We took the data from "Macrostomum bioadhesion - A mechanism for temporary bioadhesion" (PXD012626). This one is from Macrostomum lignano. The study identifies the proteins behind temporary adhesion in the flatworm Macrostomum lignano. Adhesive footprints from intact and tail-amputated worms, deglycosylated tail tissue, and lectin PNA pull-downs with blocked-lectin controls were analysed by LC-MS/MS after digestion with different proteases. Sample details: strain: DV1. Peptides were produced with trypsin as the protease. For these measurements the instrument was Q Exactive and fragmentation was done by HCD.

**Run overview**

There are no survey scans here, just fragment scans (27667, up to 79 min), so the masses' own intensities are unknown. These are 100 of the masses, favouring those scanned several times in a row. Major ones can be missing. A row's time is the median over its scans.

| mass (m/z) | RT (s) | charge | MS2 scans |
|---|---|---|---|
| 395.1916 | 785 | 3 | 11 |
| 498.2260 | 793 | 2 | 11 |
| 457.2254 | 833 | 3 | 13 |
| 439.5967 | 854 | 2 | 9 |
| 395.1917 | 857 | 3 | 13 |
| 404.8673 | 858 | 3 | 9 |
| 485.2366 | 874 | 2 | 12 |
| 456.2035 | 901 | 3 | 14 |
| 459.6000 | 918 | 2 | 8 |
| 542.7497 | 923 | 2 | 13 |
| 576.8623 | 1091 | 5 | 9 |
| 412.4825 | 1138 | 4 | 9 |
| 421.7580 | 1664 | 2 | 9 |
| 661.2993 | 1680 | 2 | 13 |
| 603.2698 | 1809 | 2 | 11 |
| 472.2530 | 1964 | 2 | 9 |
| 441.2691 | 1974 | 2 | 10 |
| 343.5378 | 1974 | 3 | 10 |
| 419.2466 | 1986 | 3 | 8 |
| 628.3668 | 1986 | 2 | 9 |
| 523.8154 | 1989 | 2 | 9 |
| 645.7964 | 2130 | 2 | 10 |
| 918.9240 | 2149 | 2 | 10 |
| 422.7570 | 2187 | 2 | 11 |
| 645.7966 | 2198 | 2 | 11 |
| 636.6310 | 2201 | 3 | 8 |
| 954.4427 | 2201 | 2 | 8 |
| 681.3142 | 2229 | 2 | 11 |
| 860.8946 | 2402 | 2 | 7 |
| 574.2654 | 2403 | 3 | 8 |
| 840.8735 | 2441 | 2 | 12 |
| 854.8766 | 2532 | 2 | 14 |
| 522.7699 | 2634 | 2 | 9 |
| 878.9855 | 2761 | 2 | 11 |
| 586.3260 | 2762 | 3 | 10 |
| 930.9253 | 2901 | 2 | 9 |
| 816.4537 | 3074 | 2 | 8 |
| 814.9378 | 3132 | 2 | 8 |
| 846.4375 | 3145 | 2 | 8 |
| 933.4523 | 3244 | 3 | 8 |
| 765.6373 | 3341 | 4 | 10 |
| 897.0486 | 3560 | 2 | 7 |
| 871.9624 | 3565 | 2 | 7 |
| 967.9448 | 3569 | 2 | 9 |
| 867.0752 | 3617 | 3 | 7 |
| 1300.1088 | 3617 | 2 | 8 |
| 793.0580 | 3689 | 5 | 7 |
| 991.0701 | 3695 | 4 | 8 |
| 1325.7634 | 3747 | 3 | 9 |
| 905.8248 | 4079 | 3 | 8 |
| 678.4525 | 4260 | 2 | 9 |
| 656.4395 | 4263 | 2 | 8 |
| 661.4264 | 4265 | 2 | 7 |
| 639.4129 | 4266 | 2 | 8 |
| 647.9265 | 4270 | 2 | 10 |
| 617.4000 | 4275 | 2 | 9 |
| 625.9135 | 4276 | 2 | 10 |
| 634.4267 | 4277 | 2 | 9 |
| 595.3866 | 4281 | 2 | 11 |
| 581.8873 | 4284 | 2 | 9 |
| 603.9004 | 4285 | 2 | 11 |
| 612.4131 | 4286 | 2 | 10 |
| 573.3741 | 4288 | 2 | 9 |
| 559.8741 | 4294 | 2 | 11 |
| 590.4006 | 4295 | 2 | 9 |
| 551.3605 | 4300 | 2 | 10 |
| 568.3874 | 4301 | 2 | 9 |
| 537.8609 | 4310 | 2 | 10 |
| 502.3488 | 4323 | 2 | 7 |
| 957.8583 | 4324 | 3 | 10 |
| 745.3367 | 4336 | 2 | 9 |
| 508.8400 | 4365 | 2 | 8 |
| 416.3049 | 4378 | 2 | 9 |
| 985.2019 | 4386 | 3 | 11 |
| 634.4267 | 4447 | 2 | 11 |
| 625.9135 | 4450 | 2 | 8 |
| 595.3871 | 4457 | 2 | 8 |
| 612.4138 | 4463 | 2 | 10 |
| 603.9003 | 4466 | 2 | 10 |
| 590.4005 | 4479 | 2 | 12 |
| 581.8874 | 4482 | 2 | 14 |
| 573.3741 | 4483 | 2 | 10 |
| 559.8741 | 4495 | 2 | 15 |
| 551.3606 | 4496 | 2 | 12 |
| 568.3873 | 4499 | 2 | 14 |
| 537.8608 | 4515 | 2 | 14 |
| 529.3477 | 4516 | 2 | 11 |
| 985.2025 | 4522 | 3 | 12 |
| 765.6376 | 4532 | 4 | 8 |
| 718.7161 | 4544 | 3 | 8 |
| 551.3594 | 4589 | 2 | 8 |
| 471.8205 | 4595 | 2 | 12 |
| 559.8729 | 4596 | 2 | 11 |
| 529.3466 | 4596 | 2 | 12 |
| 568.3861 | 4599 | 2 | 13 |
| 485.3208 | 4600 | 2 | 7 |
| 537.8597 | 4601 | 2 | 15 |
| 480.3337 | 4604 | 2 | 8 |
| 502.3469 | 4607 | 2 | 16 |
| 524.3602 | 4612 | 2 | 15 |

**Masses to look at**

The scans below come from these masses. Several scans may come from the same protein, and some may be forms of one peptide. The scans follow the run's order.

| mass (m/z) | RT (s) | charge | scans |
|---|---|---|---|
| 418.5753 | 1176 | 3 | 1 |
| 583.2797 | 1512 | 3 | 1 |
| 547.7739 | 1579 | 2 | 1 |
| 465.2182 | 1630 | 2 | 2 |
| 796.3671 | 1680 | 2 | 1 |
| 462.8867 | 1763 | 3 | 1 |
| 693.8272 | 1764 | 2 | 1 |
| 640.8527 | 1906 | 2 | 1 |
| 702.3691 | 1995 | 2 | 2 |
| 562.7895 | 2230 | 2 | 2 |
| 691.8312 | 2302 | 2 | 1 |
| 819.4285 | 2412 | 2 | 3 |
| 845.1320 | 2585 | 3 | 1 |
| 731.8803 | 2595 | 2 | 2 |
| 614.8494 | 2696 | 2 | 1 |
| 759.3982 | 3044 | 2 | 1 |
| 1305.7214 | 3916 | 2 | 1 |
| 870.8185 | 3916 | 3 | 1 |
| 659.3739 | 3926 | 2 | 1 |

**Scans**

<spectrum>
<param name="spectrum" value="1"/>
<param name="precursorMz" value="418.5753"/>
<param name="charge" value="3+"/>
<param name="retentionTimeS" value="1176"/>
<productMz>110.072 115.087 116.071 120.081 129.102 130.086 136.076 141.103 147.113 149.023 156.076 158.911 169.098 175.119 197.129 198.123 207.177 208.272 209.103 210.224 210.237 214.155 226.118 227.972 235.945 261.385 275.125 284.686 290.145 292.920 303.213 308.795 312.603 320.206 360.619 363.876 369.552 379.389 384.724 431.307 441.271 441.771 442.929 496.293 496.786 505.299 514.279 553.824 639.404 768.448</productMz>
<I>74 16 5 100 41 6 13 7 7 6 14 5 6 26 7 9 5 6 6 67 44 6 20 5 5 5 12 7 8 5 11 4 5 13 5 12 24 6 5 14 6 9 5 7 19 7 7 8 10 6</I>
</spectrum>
ID: FPQLEAHKKR
Assignment confidence: 99%
Runners-up: n/a
Source protein: Uncharacterized protein (BOX15_Mlig005819g1, A0A267GL96)
Assignments:
120.08: imm(F)
110.07: imm(H)
175.12: y1
369.55: y9³⁺
226.12: int(PQ)
496.79: y8-NH3²⁺
431.31: y3
320.21: y5²⁺
303.21: y2
639.40: y5
198.12: int(PQ-CO)
553.82: y9²⁺
284.69: y4²⁺
505.30: y8²⁺
496.29: y8-H2O²⁺
768.45: y6
209.10: int(AH)
441.27: y7²⁺
384.72: y6²⁺

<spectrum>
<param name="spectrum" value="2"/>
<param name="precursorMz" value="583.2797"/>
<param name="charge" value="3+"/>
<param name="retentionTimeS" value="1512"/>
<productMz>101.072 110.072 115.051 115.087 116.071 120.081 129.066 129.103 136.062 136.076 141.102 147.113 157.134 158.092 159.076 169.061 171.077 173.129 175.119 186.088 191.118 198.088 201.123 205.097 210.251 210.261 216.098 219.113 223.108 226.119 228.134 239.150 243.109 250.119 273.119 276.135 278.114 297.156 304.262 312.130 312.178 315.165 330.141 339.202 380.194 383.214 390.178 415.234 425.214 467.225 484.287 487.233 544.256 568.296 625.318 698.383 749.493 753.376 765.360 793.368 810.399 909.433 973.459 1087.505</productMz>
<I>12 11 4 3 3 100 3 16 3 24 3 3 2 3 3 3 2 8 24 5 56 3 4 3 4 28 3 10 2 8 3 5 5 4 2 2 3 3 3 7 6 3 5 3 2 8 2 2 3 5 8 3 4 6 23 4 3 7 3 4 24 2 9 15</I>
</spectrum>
ID: AFGGQSINYGQGGQAHR
Assignment confidence: 99%
Runners-up: n/a
Source protein: Succinate dehydrogenase [ubiquinone] flavoprotein subunit, mitochondrial (A0A1I8I2N2)
Assignments:
120.08: imm(F)
191.12: a2
810.40: y8
175.12: y1
136.08: imm(Y)
625.32: y6
1087.51: y10
101.07: imm(Q)
110.07: imm(H)
219.11: b2
973.46: y9
383.21: y3
173.13: int(SI-CO)
753.38: y7
568.30: y5
312.18: y2
186.09: int(GQ)
243.11: int(GGQ)
330.14: int(GGQS)
250.12: int(NY-CO)
115.05: int(GG)
793.37: y8-NH3
201.12: int(SI)
544.26: y10²⁺
765.36: y15²⁺
278.11: int(NY)
216.10: int(QS)
158.09: y1-NH3
205.10: int(FG)
487.23: y9²⁺
198.09: int(QS-H2O)
297.16: int(SIN-H2O)
228.13: int(IN)
315.17: int(SIN)
276.14: b3
390.18: int(FGGQ)
273.12: int(GQS)

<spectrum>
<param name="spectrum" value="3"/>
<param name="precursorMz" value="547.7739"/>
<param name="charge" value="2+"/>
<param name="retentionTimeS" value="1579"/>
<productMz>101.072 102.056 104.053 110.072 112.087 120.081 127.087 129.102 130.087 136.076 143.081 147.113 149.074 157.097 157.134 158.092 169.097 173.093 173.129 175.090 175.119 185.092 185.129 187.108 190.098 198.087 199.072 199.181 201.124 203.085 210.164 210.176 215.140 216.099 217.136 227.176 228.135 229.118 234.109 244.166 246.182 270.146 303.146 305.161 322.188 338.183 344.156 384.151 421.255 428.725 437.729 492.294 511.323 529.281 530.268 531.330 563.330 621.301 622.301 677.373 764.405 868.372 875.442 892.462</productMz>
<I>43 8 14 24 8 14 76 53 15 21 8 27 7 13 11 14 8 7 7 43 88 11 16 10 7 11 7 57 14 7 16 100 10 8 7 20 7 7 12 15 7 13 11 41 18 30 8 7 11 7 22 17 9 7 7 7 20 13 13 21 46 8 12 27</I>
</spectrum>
ID: AMQSNAAVFR
Assignment confidence: 99%
Runners-up: n/a
Source protein: Succinate dehydrogenase [ubiquinone] flavoprotein subunit, mitochondrial (A0A1I8I2N2)
Assignments:
175.12: y1
764.41: y7
101.07: imm(Q)
175.09: a2
305.16: y2-NH3
892.46: y8
437.73: y8-H2O²⁺
677.37: y6
563.33: y5
322.19: y2
492.29: y4
158.09: y1-NH3
120.08: imm(F)
104.05: imm(M)
875.44: y8-NH3
421.26: y3
303.15: a3
112.09: imm(R-NH3)
344.16: int(SNAA)
203.09: b2

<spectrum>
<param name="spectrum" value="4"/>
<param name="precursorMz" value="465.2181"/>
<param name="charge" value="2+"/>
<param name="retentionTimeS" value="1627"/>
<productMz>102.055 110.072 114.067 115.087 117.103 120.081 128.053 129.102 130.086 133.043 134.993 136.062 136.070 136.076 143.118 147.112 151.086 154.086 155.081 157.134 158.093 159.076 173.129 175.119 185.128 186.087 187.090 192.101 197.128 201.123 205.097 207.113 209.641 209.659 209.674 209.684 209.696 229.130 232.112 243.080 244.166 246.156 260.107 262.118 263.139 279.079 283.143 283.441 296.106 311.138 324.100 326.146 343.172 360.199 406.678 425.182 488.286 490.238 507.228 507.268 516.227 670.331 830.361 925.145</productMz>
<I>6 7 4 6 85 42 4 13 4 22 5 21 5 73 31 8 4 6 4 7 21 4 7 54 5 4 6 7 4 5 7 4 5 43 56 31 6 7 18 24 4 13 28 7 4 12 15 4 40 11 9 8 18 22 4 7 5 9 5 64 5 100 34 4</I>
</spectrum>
ID: VC[Carbamidomethyl]YFNAR
Assignment confidence: 99%
Runners-up: n/a
Source protein: Uncharacterized protein (BOX15_Mlig005819g1, A0A267GL96)
Assignments:
670.33: y5
136.08: imm(Y)
507.27: y4
175.12: y1
120.08: imm(F)
296.11: int(C[Carbamidomethyl]Y-CO)
830.36: y6
260.11: b2
360.20: y3
133.04: imm(C(cam))
158.09: y1-NH3
232.11: a2
343.17: y3-NH3
283.14: int(YF-CO)
246.16: y2
311.14: int(YF)
490.24: y4-NH3
324.10: int(C[Carbamidomethyl]Y)
229.13: y2-NH3
262.12: int(FN)
425.18: int(YFN)
186.09: int(NA)

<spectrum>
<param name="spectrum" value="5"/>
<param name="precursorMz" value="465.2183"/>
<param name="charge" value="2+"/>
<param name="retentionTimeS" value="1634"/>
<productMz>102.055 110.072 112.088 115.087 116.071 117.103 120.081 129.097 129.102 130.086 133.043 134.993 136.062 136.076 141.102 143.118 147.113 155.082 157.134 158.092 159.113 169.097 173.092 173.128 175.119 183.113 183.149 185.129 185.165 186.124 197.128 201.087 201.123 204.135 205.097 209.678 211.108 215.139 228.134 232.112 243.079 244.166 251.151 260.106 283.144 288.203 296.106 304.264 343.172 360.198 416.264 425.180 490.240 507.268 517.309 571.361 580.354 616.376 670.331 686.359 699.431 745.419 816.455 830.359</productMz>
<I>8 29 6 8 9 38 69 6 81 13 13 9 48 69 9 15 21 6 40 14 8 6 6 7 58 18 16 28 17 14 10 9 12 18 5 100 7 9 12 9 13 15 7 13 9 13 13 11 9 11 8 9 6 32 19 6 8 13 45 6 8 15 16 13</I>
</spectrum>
The same precursor as scan 4 and at about the same time. Shared peaks include scan 4's b2, y1, y3, y4, y5 and y6.
ID: VC[Carbamidomethyl]YFNAR
Assignment confidence: 99%
Runners-up: n/a
Source protein: Uncharacterized protein (BOX15_Mlig005819g1, A0A267GL96)
Assignments:
120.08: imm(F)
136.08: imm(Y)
175.12: y1
670.33: y5
507.27: y4
158.09: y1-NH3
133.04: imm(C(cam))
260.11: b2
830.36: y6
360.20: y3
232.11: a2
425.18: int(YFN)
343.17: y3-NH3
112.09: imm(R-NH3)
490.24: y4-NH3

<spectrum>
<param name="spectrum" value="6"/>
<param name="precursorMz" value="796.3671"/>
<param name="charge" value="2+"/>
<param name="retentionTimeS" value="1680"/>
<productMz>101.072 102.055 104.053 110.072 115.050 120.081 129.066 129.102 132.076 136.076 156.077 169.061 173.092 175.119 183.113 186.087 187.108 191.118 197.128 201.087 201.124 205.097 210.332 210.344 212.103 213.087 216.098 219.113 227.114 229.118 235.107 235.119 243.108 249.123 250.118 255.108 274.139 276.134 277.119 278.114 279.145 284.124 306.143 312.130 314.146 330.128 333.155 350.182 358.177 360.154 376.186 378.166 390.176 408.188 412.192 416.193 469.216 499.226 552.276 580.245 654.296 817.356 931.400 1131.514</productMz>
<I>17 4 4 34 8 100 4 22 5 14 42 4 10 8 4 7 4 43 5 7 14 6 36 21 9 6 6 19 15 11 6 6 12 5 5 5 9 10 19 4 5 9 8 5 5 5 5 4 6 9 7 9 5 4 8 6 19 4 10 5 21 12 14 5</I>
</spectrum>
Against scan 2, the neutral mass is about 156.10 Da lighter. Shared peaks include that scan's b2 and b3. Shifted by that mass: that scan's y2 to 156.08 (y1 here), y3 to 227.11 (y2 here), y5 to 412.19 (y4 here), y6 to 469.22 (y5 here), y8 to 654.30 (y7 here).
ID: AFGGQSINYGQGGQAH
Assignment confidence: 99%
Runners-up: n/a
Source protein: Succinate dehydrogenase [ubiquinone] flavoprotein subunit, mitochondrial (A0A1I8I2N2)
Assignments:
120.08: imm(F)
191.12: a2
156.08: y1
110.07: imm(H)
654.30: y7
219.11: b2
469.22: y5
101.07: imm(Q)
227.11: y2
931.40: y9
136.08: imm(Y)
201.12: int(SI)
243.11: int(GGQ)
817.36: y8
276.13: b3
412.19: y4
115.05: int(GG)
186.09: int(GQ)
216.10: int(QS)
205.10: int(FG)
390.18: int(FGGQ)
1131.51: y11
580.25: y6-NH3
250.12: int(NY-CO)
333.16: b4
314.15: int(GGQA)
183.11: int(SI-H2O)
278.11: int(NY)

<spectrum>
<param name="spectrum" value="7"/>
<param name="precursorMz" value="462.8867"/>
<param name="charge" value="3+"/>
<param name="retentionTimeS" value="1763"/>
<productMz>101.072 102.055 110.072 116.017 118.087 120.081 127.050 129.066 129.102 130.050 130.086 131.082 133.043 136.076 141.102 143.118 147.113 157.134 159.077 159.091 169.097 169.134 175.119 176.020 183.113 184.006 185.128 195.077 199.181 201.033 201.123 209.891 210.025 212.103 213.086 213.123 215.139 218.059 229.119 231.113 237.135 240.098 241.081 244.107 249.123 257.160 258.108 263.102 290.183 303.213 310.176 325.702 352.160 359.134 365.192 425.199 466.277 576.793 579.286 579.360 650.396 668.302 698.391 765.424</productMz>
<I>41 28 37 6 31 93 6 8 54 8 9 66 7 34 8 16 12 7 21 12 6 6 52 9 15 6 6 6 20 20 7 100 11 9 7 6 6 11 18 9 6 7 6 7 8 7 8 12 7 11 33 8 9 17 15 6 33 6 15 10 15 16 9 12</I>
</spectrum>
ID: GC[Carbamidomethyl]QEFDAIYKR
Assignment confidence: 99%
Runners-up: n/a
Source protein: Succinate dehydrogenase [ubiquinone] flavoprotein subunit, mitochondrial (A0A1I8I2N2)
Assignments:
120.08: imm(F)
175.12: y1
101.07: imm(Q)
136.08: imm(Y)
466.28: y3
102.06: imm(E)
650.40: y5
765.42: y6
303.21: y2
218.06: b2
579.36: y4
325.70: y5²⁺
133.04: imm(C(cam))
290.18: y4²⁺

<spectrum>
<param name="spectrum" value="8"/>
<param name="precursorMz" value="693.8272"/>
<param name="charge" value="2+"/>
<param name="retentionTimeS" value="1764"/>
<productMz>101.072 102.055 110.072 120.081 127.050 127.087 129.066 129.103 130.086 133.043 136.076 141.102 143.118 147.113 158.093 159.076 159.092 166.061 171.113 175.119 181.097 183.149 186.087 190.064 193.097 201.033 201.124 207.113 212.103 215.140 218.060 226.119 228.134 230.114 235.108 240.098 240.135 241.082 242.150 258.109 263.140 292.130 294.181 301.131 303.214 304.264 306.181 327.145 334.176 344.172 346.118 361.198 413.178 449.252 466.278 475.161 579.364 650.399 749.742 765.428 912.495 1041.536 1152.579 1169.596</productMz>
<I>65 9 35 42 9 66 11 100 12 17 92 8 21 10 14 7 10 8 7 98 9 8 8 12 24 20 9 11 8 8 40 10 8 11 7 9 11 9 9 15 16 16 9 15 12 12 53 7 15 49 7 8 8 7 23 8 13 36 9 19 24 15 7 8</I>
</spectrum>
The same neutral mass as scan 7, in a different charge state and at about the same time. Shared peaks include that scan's b2, y1, y2, y3, y4, y5 and y6.
ID: GC[Carbamidomethyl]QEFDAIYKR
Assignment confidence: 99%
Runners-up: n/a
Source protein: Succinate dehydrogenase [ubiquinone] flavoprotein subunit, mitochondrial (A0A1I8I2N2)
Assignments:
175.12: y1
136.08: imm(Y)
101.07: imm(Q)
120.08: imm(F)
218.06: b2
650.40: y5
912.50: y7
466.28: y3
765.43: y6
133.04: imm(C(cam))
1041.54: y8
158.09: y1-NH3
579.36: y4
190.06: a2
303.21: y2
102.06: imm(E)
475.16: b4
1169.60: y9
346.12: b3
449.25: y3-NH3
1152.58: y9-NH3

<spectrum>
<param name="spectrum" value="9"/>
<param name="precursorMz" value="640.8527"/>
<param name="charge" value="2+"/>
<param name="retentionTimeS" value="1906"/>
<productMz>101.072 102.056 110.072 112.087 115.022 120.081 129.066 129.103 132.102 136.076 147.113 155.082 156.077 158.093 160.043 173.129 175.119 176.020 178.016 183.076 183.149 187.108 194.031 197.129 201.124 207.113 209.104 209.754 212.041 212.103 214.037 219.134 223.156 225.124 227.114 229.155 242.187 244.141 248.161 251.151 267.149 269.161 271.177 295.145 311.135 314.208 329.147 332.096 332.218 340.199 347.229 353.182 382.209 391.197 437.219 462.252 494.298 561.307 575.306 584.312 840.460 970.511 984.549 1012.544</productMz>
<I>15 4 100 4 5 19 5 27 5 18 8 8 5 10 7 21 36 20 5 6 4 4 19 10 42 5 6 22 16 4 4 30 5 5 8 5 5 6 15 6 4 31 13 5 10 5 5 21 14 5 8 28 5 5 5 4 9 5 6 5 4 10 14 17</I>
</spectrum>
ID: SRLPGISETAHI
Assignment confidence: 70%
Runners-up: n/a
Source protein: Succinate dehydrogenase [ubiquinone] flavoprotein subunit, mitochondrial (A0A1I8I2N2), if the peptide is right
Assignments:
110.07: imm(H)
269.16: y2
1012.54: b10
984.55: a10
227.11: b2-NH3
575.31: b11²⁺
244.14: b2
251.15: y2-H2O
132.10: y1
340.20: y3
102.06: imm(E)
840.46: b8
112.09: imm(R-NH3)
462.25: b9-H2O²⁺

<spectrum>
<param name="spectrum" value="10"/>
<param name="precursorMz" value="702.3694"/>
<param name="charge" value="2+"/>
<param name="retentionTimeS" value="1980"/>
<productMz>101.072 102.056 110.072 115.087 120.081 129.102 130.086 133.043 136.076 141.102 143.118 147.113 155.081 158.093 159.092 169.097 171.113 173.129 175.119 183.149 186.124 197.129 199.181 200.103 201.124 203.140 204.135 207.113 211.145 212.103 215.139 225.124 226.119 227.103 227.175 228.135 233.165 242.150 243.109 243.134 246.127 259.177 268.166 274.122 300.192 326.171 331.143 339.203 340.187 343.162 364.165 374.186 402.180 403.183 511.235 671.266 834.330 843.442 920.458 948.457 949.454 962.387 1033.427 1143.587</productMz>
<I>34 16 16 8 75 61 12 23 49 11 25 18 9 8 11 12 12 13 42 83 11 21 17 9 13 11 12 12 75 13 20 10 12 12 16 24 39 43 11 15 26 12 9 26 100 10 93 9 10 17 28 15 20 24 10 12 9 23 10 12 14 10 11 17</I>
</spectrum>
ID: LFGGSVGNLQQQR
Assignment confidence: 35%
Runners-up: n/a
Source protein: UBX domain-containing protein (BOX15_Mlig025116g2, A0A267FRU3), if the peptide is right
Assignments:
120.08: imm(F)
175.12: y1
233.17: a2
101.07: imm(Q)
843.44: y7
1143.59: y11
158.09: y1-NH3

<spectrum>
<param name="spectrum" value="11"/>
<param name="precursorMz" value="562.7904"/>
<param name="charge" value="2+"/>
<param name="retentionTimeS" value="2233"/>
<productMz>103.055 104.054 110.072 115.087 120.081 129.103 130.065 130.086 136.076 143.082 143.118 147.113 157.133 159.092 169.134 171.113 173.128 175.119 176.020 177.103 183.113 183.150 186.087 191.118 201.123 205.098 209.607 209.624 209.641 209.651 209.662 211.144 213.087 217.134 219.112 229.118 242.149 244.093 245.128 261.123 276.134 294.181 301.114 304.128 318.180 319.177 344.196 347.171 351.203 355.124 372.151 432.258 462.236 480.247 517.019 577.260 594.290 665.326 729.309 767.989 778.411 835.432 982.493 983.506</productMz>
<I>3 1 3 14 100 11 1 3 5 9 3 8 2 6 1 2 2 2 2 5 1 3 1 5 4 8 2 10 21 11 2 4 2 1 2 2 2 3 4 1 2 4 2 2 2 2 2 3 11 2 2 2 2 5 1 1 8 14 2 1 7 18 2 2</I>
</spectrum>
ID: AAFGLANEGFK
Assignment confidence: 99%
Runners-up: n/a
Source protein: Succinate dehydrogenase [ubiquinone] flavoprotein subunit, mitochondrial (A0A1I8I2N2)
Assignments:
120.08: imm(F)
835.43: y8
665.33: y6
115.09: a2
129.10: y1-H2O
351.20: y3
143.08: b2
594.29: y5
205.10: int(FG)
147.11: y1
778.41: y7
480.25: y4
191.12: int(AF-CO)
177.10: int(FG-CO)
294.18: y2
143.12: int(GL-CO)
244.09: int(NE)
130.09: y1-NH3
347.17: b4
171.11: int(GL)
301.11: int(NEG)
318.18: int(FGL)
276.13: int(AFG)
242.15: int(GLA)
372.15: int(ANEG)
462.24: y4-H2O
982.49: y9
319.18: a4
219.11: int(AF)
577.26: y5-NH3
186.09: int(AN)

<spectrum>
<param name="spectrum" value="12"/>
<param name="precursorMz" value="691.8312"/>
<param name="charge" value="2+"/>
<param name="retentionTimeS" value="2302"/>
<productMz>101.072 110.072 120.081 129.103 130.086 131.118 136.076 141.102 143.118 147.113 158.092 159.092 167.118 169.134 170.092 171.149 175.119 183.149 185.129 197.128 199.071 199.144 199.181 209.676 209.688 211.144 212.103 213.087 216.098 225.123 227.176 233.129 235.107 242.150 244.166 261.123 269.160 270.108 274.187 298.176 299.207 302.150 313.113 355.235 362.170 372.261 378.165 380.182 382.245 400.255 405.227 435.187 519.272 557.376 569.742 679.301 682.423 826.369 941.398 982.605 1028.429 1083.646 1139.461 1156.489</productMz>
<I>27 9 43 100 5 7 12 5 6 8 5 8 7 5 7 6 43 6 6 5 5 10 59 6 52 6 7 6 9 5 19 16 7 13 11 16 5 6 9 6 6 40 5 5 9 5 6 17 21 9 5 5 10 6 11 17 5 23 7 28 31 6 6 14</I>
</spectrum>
ID: ILQSDFC[Carbamidomethyl]NMVR
Assignment confidence: 99%
Runners-up: n/a
Source protein: Protein lin-7 homolog (BOX15_Mlig001331g3, A0A267GC45)
Assignments:
199.18: a2
175.12: y1
120.08: imm(F)
1028.43: y8
101.07: imm(Q)
826.37: y6
227.18: b2
679.30: y5
1156.49: y9
569.74: y9-H2O²⁺
519.27: y4
274.19: y2
941.40: y7
1139.46: y9-NH3
405.23: y3
158.09: y1-NH3
355.24: b3

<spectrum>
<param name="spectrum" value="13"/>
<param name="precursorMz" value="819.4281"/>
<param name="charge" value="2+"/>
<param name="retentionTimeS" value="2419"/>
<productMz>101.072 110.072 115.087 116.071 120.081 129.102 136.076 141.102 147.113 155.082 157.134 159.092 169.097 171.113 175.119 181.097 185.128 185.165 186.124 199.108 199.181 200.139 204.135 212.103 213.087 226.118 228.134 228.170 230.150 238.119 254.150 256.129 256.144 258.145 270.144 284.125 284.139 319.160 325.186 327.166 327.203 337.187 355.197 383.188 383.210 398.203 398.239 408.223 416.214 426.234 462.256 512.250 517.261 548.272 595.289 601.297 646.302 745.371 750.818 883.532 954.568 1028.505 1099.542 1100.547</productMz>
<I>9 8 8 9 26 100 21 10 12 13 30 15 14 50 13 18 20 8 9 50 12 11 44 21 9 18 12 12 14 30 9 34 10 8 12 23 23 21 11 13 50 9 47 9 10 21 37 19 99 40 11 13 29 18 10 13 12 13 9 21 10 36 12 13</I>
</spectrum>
ID: IAPTGVAPWVETPN[Deamidated]GK
Assignment confidence: 99%
Runners-up: n/a
Source protein: Uncharacterized protein (BOX15_Mlig005819g1, A0A267GL96)
Assignments:
129.10: y1-H2O
416.21: y4
355.20: int(PTGV)
204.14: y2
426.23: int(PTGVA)
1028.51: y9
256.13: int(PTG)
157.13: a2
238.12: int(PTG-H2O)
517.26: y5
319.16: y3
398.20: y4-H2O
185.13: b2
159.09: imm(W)
327.17: int(APTG)
745.37: y7
512.25: int(PWVE)
1100.55: y10 isotope
646.30: y6
1099.54: y10
228.13: int(GVA)
270.14: int(APT)
147.11: y1
325.19: int(GVAP)
383.21: int(PWV)
186.12: y2-H2O
258.15: int(TGV)

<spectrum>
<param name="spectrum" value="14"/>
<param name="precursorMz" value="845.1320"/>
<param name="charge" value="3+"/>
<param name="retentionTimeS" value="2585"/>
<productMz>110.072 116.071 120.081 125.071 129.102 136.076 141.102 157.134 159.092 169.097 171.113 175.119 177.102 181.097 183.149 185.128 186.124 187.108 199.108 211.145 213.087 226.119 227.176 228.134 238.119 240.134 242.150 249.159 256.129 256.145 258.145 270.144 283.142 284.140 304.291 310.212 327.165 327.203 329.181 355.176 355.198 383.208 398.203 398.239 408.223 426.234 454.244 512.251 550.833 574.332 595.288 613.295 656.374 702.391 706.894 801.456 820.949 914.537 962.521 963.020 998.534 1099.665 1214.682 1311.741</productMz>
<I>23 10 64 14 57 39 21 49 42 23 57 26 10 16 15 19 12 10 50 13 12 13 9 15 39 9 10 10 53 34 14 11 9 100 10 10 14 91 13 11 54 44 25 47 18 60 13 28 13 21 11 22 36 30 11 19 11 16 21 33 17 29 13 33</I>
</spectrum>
Against scan 13, this peptide measures about 895.53 Da heavier. Shared peaks include that scan's b2. Shifted by that mass: scan 13's y2 to 1099.67 (y11 here), y3 to 1214.68 (y12 here), y4 to 1311.74 (y13 here).
ID: IAPTGVAPWVETPN[Deamidated]GKLVQSGAIAR
Assignment confidence: 98%
Runners-up: n/a
Source protein: Uncharacterized protein (BOX15_Mlig005819g1, A0A267GL96)
Assignments:
426.23: int(PTGVA)
355.20: int(PTGV)
256.13: int(PTG)
157.13: a2
383.21: int(PWV)
159.09: imm(W)
238.12: int(PTG-H2O)
656.37: y13²⁺
1311.74: y13
963.02: y18²⁺ isotope
702.39: y7
1099.67: y11
512.25: int(PWVE)
175.12: y1
398.20: int(PN[Deamidated]GK)
613.30: int(PWVET)
574.33: y6
962.52: y18²⁺
185.13: b2
801.46: y8
914.54: y9
228.13: int(GVA)
327.17: int(APTG)
258.15: int(TGV)
329.18: int(TGVA)
454.24: int(VAPW)
1214.68: y12
706.89: y14²⁺
820.95: y16²⁺
355.18: int(APW)
270.14: int(APT)
242.15: int(GAI)
240.13: int(TGV-H2O)

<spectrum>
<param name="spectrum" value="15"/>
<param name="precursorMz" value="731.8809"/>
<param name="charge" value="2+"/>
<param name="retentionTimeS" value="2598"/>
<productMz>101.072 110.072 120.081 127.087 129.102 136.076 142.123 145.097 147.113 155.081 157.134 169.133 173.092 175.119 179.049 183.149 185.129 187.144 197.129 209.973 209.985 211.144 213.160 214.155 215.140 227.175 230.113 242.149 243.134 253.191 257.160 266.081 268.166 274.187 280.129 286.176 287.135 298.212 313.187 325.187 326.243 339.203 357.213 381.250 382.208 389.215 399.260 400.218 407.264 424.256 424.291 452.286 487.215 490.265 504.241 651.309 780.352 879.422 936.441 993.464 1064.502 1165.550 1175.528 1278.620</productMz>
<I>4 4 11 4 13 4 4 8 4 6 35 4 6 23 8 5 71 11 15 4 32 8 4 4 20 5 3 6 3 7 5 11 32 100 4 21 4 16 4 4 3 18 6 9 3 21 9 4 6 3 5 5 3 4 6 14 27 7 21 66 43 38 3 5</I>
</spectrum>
ID: LALTAGGVEFDDVR
Assignment confidence: 99%
Runners-up: n/a
Source protein: Uncharacterized protein (BOX15_Mlig005819g1, A0A267GL96)
Assignments:
274.19: y2
185.13: b2
993.46: y9
1064.50: y10
1165.55: y11
157.13: a2
268.17: int(ALT-H2O)
780.35: y6
175.12: y1
286.18: int(ALT)
936.44: y8
389.22: y3
215.14: int(LT)
298.21: b3
197.13: int(LT-H2O)
651.31: y5
120.08: imm(F)
187.14: int(LT-CO)
399.26: b4
381.25: b4-H2O
145.10: int(TA-CO)
879.42: y7
504.24: y4
357.21: int(ALTA)
155.08: int(TA-H2O)
173.09: int(TA)
452.29: b5-H2O
257.16: y2-NH3
287.14: int(TAGG)
487.22: y4-NH3
230.11: int(TAG)

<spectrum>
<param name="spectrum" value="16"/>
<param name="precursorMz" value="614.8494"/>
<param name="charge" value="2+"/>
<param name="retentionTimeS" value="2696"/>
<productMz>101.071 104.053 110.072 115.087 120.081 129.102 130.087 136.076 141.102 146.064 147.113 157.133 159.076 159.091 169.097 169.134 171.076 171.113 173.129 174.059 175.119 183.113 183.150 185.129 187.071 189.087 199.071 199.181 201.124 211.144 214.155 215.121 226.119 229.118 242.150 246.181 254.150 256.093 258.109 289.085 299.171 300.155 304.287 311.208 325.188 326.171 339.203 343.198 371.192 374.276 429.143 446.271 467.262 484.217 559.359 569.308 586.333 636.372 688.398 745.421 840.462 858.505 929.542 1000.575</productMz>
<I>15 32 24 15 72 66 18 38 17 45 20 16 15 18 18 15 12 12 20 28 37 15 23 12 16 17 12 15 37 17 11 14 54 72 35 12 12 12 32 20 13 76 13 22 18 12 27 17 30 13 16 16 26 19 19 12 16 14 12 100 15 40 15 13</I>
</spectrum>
ID: LDAALGELSALR
Assignment confidence: 99%
Runners-up: n/a
Source protein: Pericentriolar material 1 protein C-terminal domain-containing protein (BOX15_Mlig032210g2, A0A267FLD8)
Assignments:
745.42: y7
300.16: b3
229.12: b2
858.51: y8
201.12: a2
175.12: y1
242.15: int(ALG)
258.11: int(DAA)
371.19: b4
559.36: y5
343.20: a4
446.27: y4
929.54: y9
1000.58: y10
688.40: y6

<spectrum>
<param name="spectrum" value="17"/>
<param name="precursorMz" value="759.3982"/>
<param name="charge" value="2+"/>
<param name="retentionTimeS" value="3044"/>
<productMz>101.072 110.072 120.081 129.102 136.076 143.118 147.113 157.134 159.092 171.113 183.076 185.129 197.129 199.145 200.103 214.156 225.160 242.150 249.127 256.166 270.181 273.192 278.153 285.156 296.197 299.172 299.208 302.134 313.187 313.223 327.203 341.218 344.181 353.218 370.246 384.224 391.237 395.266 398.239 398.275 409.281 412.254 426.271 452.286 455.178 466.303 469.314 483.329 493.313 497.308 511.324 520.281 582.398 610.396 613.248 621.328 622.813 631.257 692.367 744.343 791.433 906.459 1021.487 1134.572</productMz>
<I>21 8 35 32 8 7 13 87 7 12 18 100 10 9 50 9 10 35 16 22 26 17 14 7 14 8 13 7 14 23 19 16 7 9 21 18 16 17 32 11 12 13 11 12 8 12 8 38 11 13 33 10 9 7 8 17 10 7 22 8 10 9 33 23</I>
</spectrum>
ID: ALAQIDDVATELMK
Assignment confidence: 99%
Runners-up: n/a
Source protein: a variant or close relative of Uncharacterized protein (BOX15_Mlig005819g1, A0A267GL96)
Assignments:
185.13: b2
157.13: a2
1021.49: y9
129.10: y1-H2O
1134.57: y10
256.17: b3
692.37: y6
101.07: imm(Q)
384.22: b4
621.33: y5
391.24: y3
278.15: y2
313.19: int(LAQ)
497.31: b5
147.11: y1
426.27: int(LAQI)
791.43: y7
520.28: y4
622.81: y11-H2O²⁺
906.46: y8
469.31: a5
302.13: int(ATE)
344.18: int(TEL)

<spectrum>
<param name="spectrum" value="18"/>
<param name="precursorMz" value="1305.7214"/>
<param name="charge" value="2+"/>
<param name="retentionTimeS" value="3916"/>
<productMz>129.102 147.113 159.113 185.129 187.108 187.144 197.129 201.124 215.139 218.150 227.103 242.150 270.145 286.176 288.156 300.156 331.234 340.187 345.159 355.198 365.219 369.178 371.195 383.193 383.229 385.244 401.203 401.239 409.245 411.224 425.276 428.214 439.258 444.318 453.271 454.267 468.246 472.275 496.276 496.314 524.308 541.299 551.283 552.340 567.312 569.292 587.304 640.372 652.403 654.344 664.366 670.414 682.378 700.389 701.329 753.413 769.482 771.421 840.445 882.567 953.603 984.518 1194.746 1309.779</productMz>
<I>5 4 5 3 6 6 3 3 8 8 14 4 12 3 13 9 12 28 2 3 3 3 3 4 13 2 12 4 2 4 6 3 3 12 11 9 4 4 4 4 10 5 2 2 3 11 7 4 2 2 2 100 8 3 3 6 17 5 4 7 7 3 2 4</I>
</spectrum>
ID: SVTLADLASVNMVDQLALVPELLAK
Assignment confidence: 99%
Runners-up: n/a
Source protein: Uncharacterized protein (BOX15_Mlig005819g1, A0A267GL96)
Assignments:
670.41: y6
340.19: int(PEL)
769.48: y7
227.10: int(PE)
288.16: b3
383.23: b4-H2O
270.15: b3-H2O
444.32: y4
331.23: y3
401.20: int(TLAD)
453.27: int(PELL)
569.29: b6-H2O
524.31: int(PELLA)
454.27: b5-H2O
300.16: int(LAD)
218.15: y2
682.38: b7-H2O
215.14: int(TL)
587.30: b6
953.60: y9
882.57: y8
187.14: int(TL-CO)
187.11: b2
753.41: b8-H2O
159.11: a2
129.10: y1-H2O
771.42: b8
840.45: b9-H2O
401.24: b4
147.11: y1
472.28: b5
1309.78: y12
242.15: int(QL)
700.39: b7
428.21: int(DQLA)
201.12: y2-NH3
371.20: int(ADLA)
286.18: int(TLA)
439.26: int(LVPE)
197.13: int(VP)
185.13: int(LA)
652.40: y6-H2O
385.24: int(VTLA)
345.16: int(VNM)
1194.75: y11

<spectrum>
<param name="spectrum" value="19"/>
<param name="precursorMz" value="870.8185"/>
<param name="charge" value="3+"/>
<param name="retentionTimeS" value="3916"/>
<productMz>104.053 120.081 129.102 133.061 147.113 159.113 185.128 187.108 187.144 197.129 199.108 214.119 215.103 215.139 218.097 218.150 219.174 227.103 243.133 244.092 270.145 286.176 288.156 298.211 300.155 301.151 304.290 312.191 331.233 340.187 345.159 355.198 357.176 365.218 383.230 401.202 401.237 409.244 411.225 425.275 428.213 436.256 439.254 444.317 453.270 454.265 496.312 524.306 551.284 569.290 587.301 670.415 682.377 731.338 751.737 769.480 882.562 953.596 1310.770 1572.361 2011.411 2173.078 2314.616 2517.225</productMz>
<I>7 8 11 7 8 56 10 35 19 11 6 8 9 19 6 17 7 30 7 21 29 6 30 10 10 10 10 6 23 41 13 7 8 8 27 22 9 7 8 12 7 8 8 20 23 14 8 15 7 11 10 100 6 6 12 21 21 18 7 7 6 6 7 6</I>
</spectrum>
Same neutral mass as scan 18, in a different charge state and at about the same time. Shared peaks include scan 18's y1, y2, y3, y4, y6, y7, y8 and y9.
ID: SVTLADLASVNMVDQLALVPELLAK
Assignment confidence: 99%
Runners-up: n/a
Source protein: Uncharacterized protein (BOX15_Mlig005819g1, A0A267GL96)
Assignments:
670.42: y6
159.11: a2
340.19: int(PEL)
187.11: b2
227.10: int(PE)
288.16: b3
270.15: b3-H2O
383.23: b4-H2O
453.27: int(PELL)
331.23: y3
401.20: int(TLAD)
882.56: y8
244.09: int(DQ)
769.48: y7
444.32: y4
215.14: int(TL)
187.14: int(TL-CO)
953.60: y9
218.15: y2
524.31: int(PELLA)
454.27: b5-H2O
345.16: int(VNM)
569.29: b6-H2O
197.13: int(VP)
129.10: y1-H2O
185.13: int(LA)
587.30: b6
301.15: int(SVN)
300.16: int(LAD)
298.21: int(LAL)
215.10: int(VD)
401.24: b4
439.25: int(LVPE)
214.12: int(VN)
147.11: y1
357.18: int(DQL)
104.05: imm(M)
428.21: int(DQLA)
243.13: int(EL)
682.38: b7-H2O
199.11: int(PE-CO)
286.18: int(TLA)

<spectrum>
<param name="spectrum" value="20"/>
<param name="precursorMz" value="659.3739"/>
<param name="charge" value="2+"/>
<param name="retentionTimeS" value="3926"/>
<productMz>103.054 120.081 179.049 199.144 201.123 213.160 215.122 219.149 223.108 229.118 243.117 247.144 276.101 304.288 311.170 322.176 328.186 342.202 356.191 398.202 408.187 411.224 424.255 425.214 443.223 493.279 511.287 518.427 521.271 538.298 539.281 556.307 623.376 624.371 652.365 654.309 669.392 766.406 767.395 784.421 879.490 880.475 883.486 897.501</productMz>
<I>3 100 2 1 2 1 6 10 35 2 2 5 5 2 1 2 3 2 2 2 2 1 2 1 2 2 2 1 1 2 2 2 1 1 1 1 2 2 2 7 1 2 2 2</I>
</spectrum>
ID: LGANSLLDLVVFG
Assignment confidence: 99%
Runners-up: n/a
Source protein: Succinate dehydrogenase [ubiquinone] flavoprotein subunit, mitochondrial (A0A1I8I2N2)
Assignments:
120.08: imm(F)
223.11: y2
219.15: int(VF-CO)
784.42: b8
247.14: int(VF)
328.19: int(DLV)
229.12: int(LD)
443.22: b5
767.40: b8-NH3
201.12: int(SL)
880.48: b9-NH3
897.50: b9
342.20: int(LLD)
539.28: b6-NH3
356.19: b4
538.30: b6-H2O
669.39: b7
322.18: y3
766.41: b8-H2O
556.31: b6
652.37: b7-NH3
213.16: int(LV)
425.21: b5-H2O
879.49: b9-H2O
199.14: int(VV)

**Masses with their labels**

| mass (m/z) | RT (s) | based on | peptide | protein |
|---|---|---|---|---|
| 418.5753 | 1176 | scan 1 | FPQLEAHKKR | Uncharacterized protein (A0A267GL96) |
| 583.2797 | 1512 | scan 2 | AFGGQSINYGQGGQAHR | Succinate dehydrogenase [ubiquinone] flavoprotein subunit, mitochondrial (A0A1I8I2N2) |
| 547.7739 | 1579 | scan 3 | AMQSNAAVFR | Succinate dehydrogenase [ubiquinone] flavoprotein subunit, mitochondrial (A0A1I8I2N2) |
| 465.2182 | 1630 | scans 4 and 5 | VC[Carbamidomethyl]YFNAR | Uncharacterized protein (A0A267GL96) |
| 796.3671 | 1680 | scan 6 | AFGGQSINYGQGGQAH | Succinate dehydrogenase [ubiquinone] flavoprotein subunit, mitochondrial (A0A1I8I2N2) |
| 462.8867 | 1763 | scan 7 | GC[Carbamidomethyl]QEFDAIYKR | Succinate dehydrogenase [ubiquinone] flavoprotein subunit, mitochondrial (A0A1I8I2N2) |
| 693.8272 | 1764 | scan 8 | GC[Carbamidomethyl]QEFDAIYKR | Succinate dehydrogenase [ubiquinone] flavoprotein subunit, mitochondrial (A0A1I8I2N2) |
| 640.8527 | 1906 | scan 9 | SRLPGISETAHI (uncertain) | Succinate dehydrogenase [ubiquinone] flavoprotein subunit, mitochondrial (A0A1I8I2N2), if the peptide is right |
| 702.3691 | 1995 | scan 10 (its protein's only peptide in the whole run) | LFGGSVGNLQQQR (only a guess) | UBX domain-containing protein (A0A267FRU3), if the peptide is right (rests on one peptide) |
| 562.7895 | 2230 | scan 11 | AAFGLANEGFK | Succinate dehydrogenase [ubiquinone] flavoprotein subunit, mitochondrial (A0A1I8I2N2) |
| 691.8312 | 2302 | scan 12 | ILQSDFC[Carbamidomethyl]NMVR | Protein lin-7 homolog (A0A267GC45) |
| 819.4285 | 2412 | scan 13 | IAPTGVAPWVETPN[Deamidated]GK | Uncharacterized protein (A0A267GL96) |
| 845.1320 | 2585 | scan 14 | IAPTGVAPWVETPN[Deamidated]GKLVQSGAIAR | Uncharacterized protein (A0A267GL96) |
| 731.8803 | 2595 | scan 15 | LALTAGGVEFDDVR | Uncharacterized protein (A0A267GL96) |
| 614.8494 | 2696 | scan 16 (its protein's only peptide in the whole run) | LDAALGELSALR | Pericentriolar material 1 protein C-terminal domain-containing protein (A0A267FLD8) (rests on one peptide) |
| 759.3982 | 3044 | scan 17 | ALAQIDDVATELMK | a variant or close relative of Uncharacterized protein (A0A267GL96) |
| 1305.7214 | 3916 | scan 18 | SVTLADLASVNMVDQLALVPELLAK | Uncharacterized protein (A0A267GL96) |
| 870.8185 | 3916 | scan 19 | SVTLADLASVNMVDQLALVPELLAK | Uncharacterized protein (A0A267GL96) |
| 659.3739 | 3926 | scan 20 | LGANSLLDLVVFG | Succinate dehydrogenase [ubiquinone] flavoprotein subunit, mitochondrial (A0A1I8I2N2) |

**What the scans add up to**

- Scans 1, 4, 5, 13, 14, 15, 17, 18 and 19: 7 peptides of Uncharacterized protein (BOX15_Mlig005819g1, A0A267GL96) or of its close relatives.
- Scans 2, 3, 6, 7, 8, 11 and 20: 6 peptides of Succinate dehydrogenase [ubiquinone] flavoprotein subunit, mitochondrial (A0A1I8I2N2). These scans cover residues 790-800, 886-902, 1160-1172, 1226-1235 and 1243-1253 of its 1995 residues. Scan 9 may belong here too.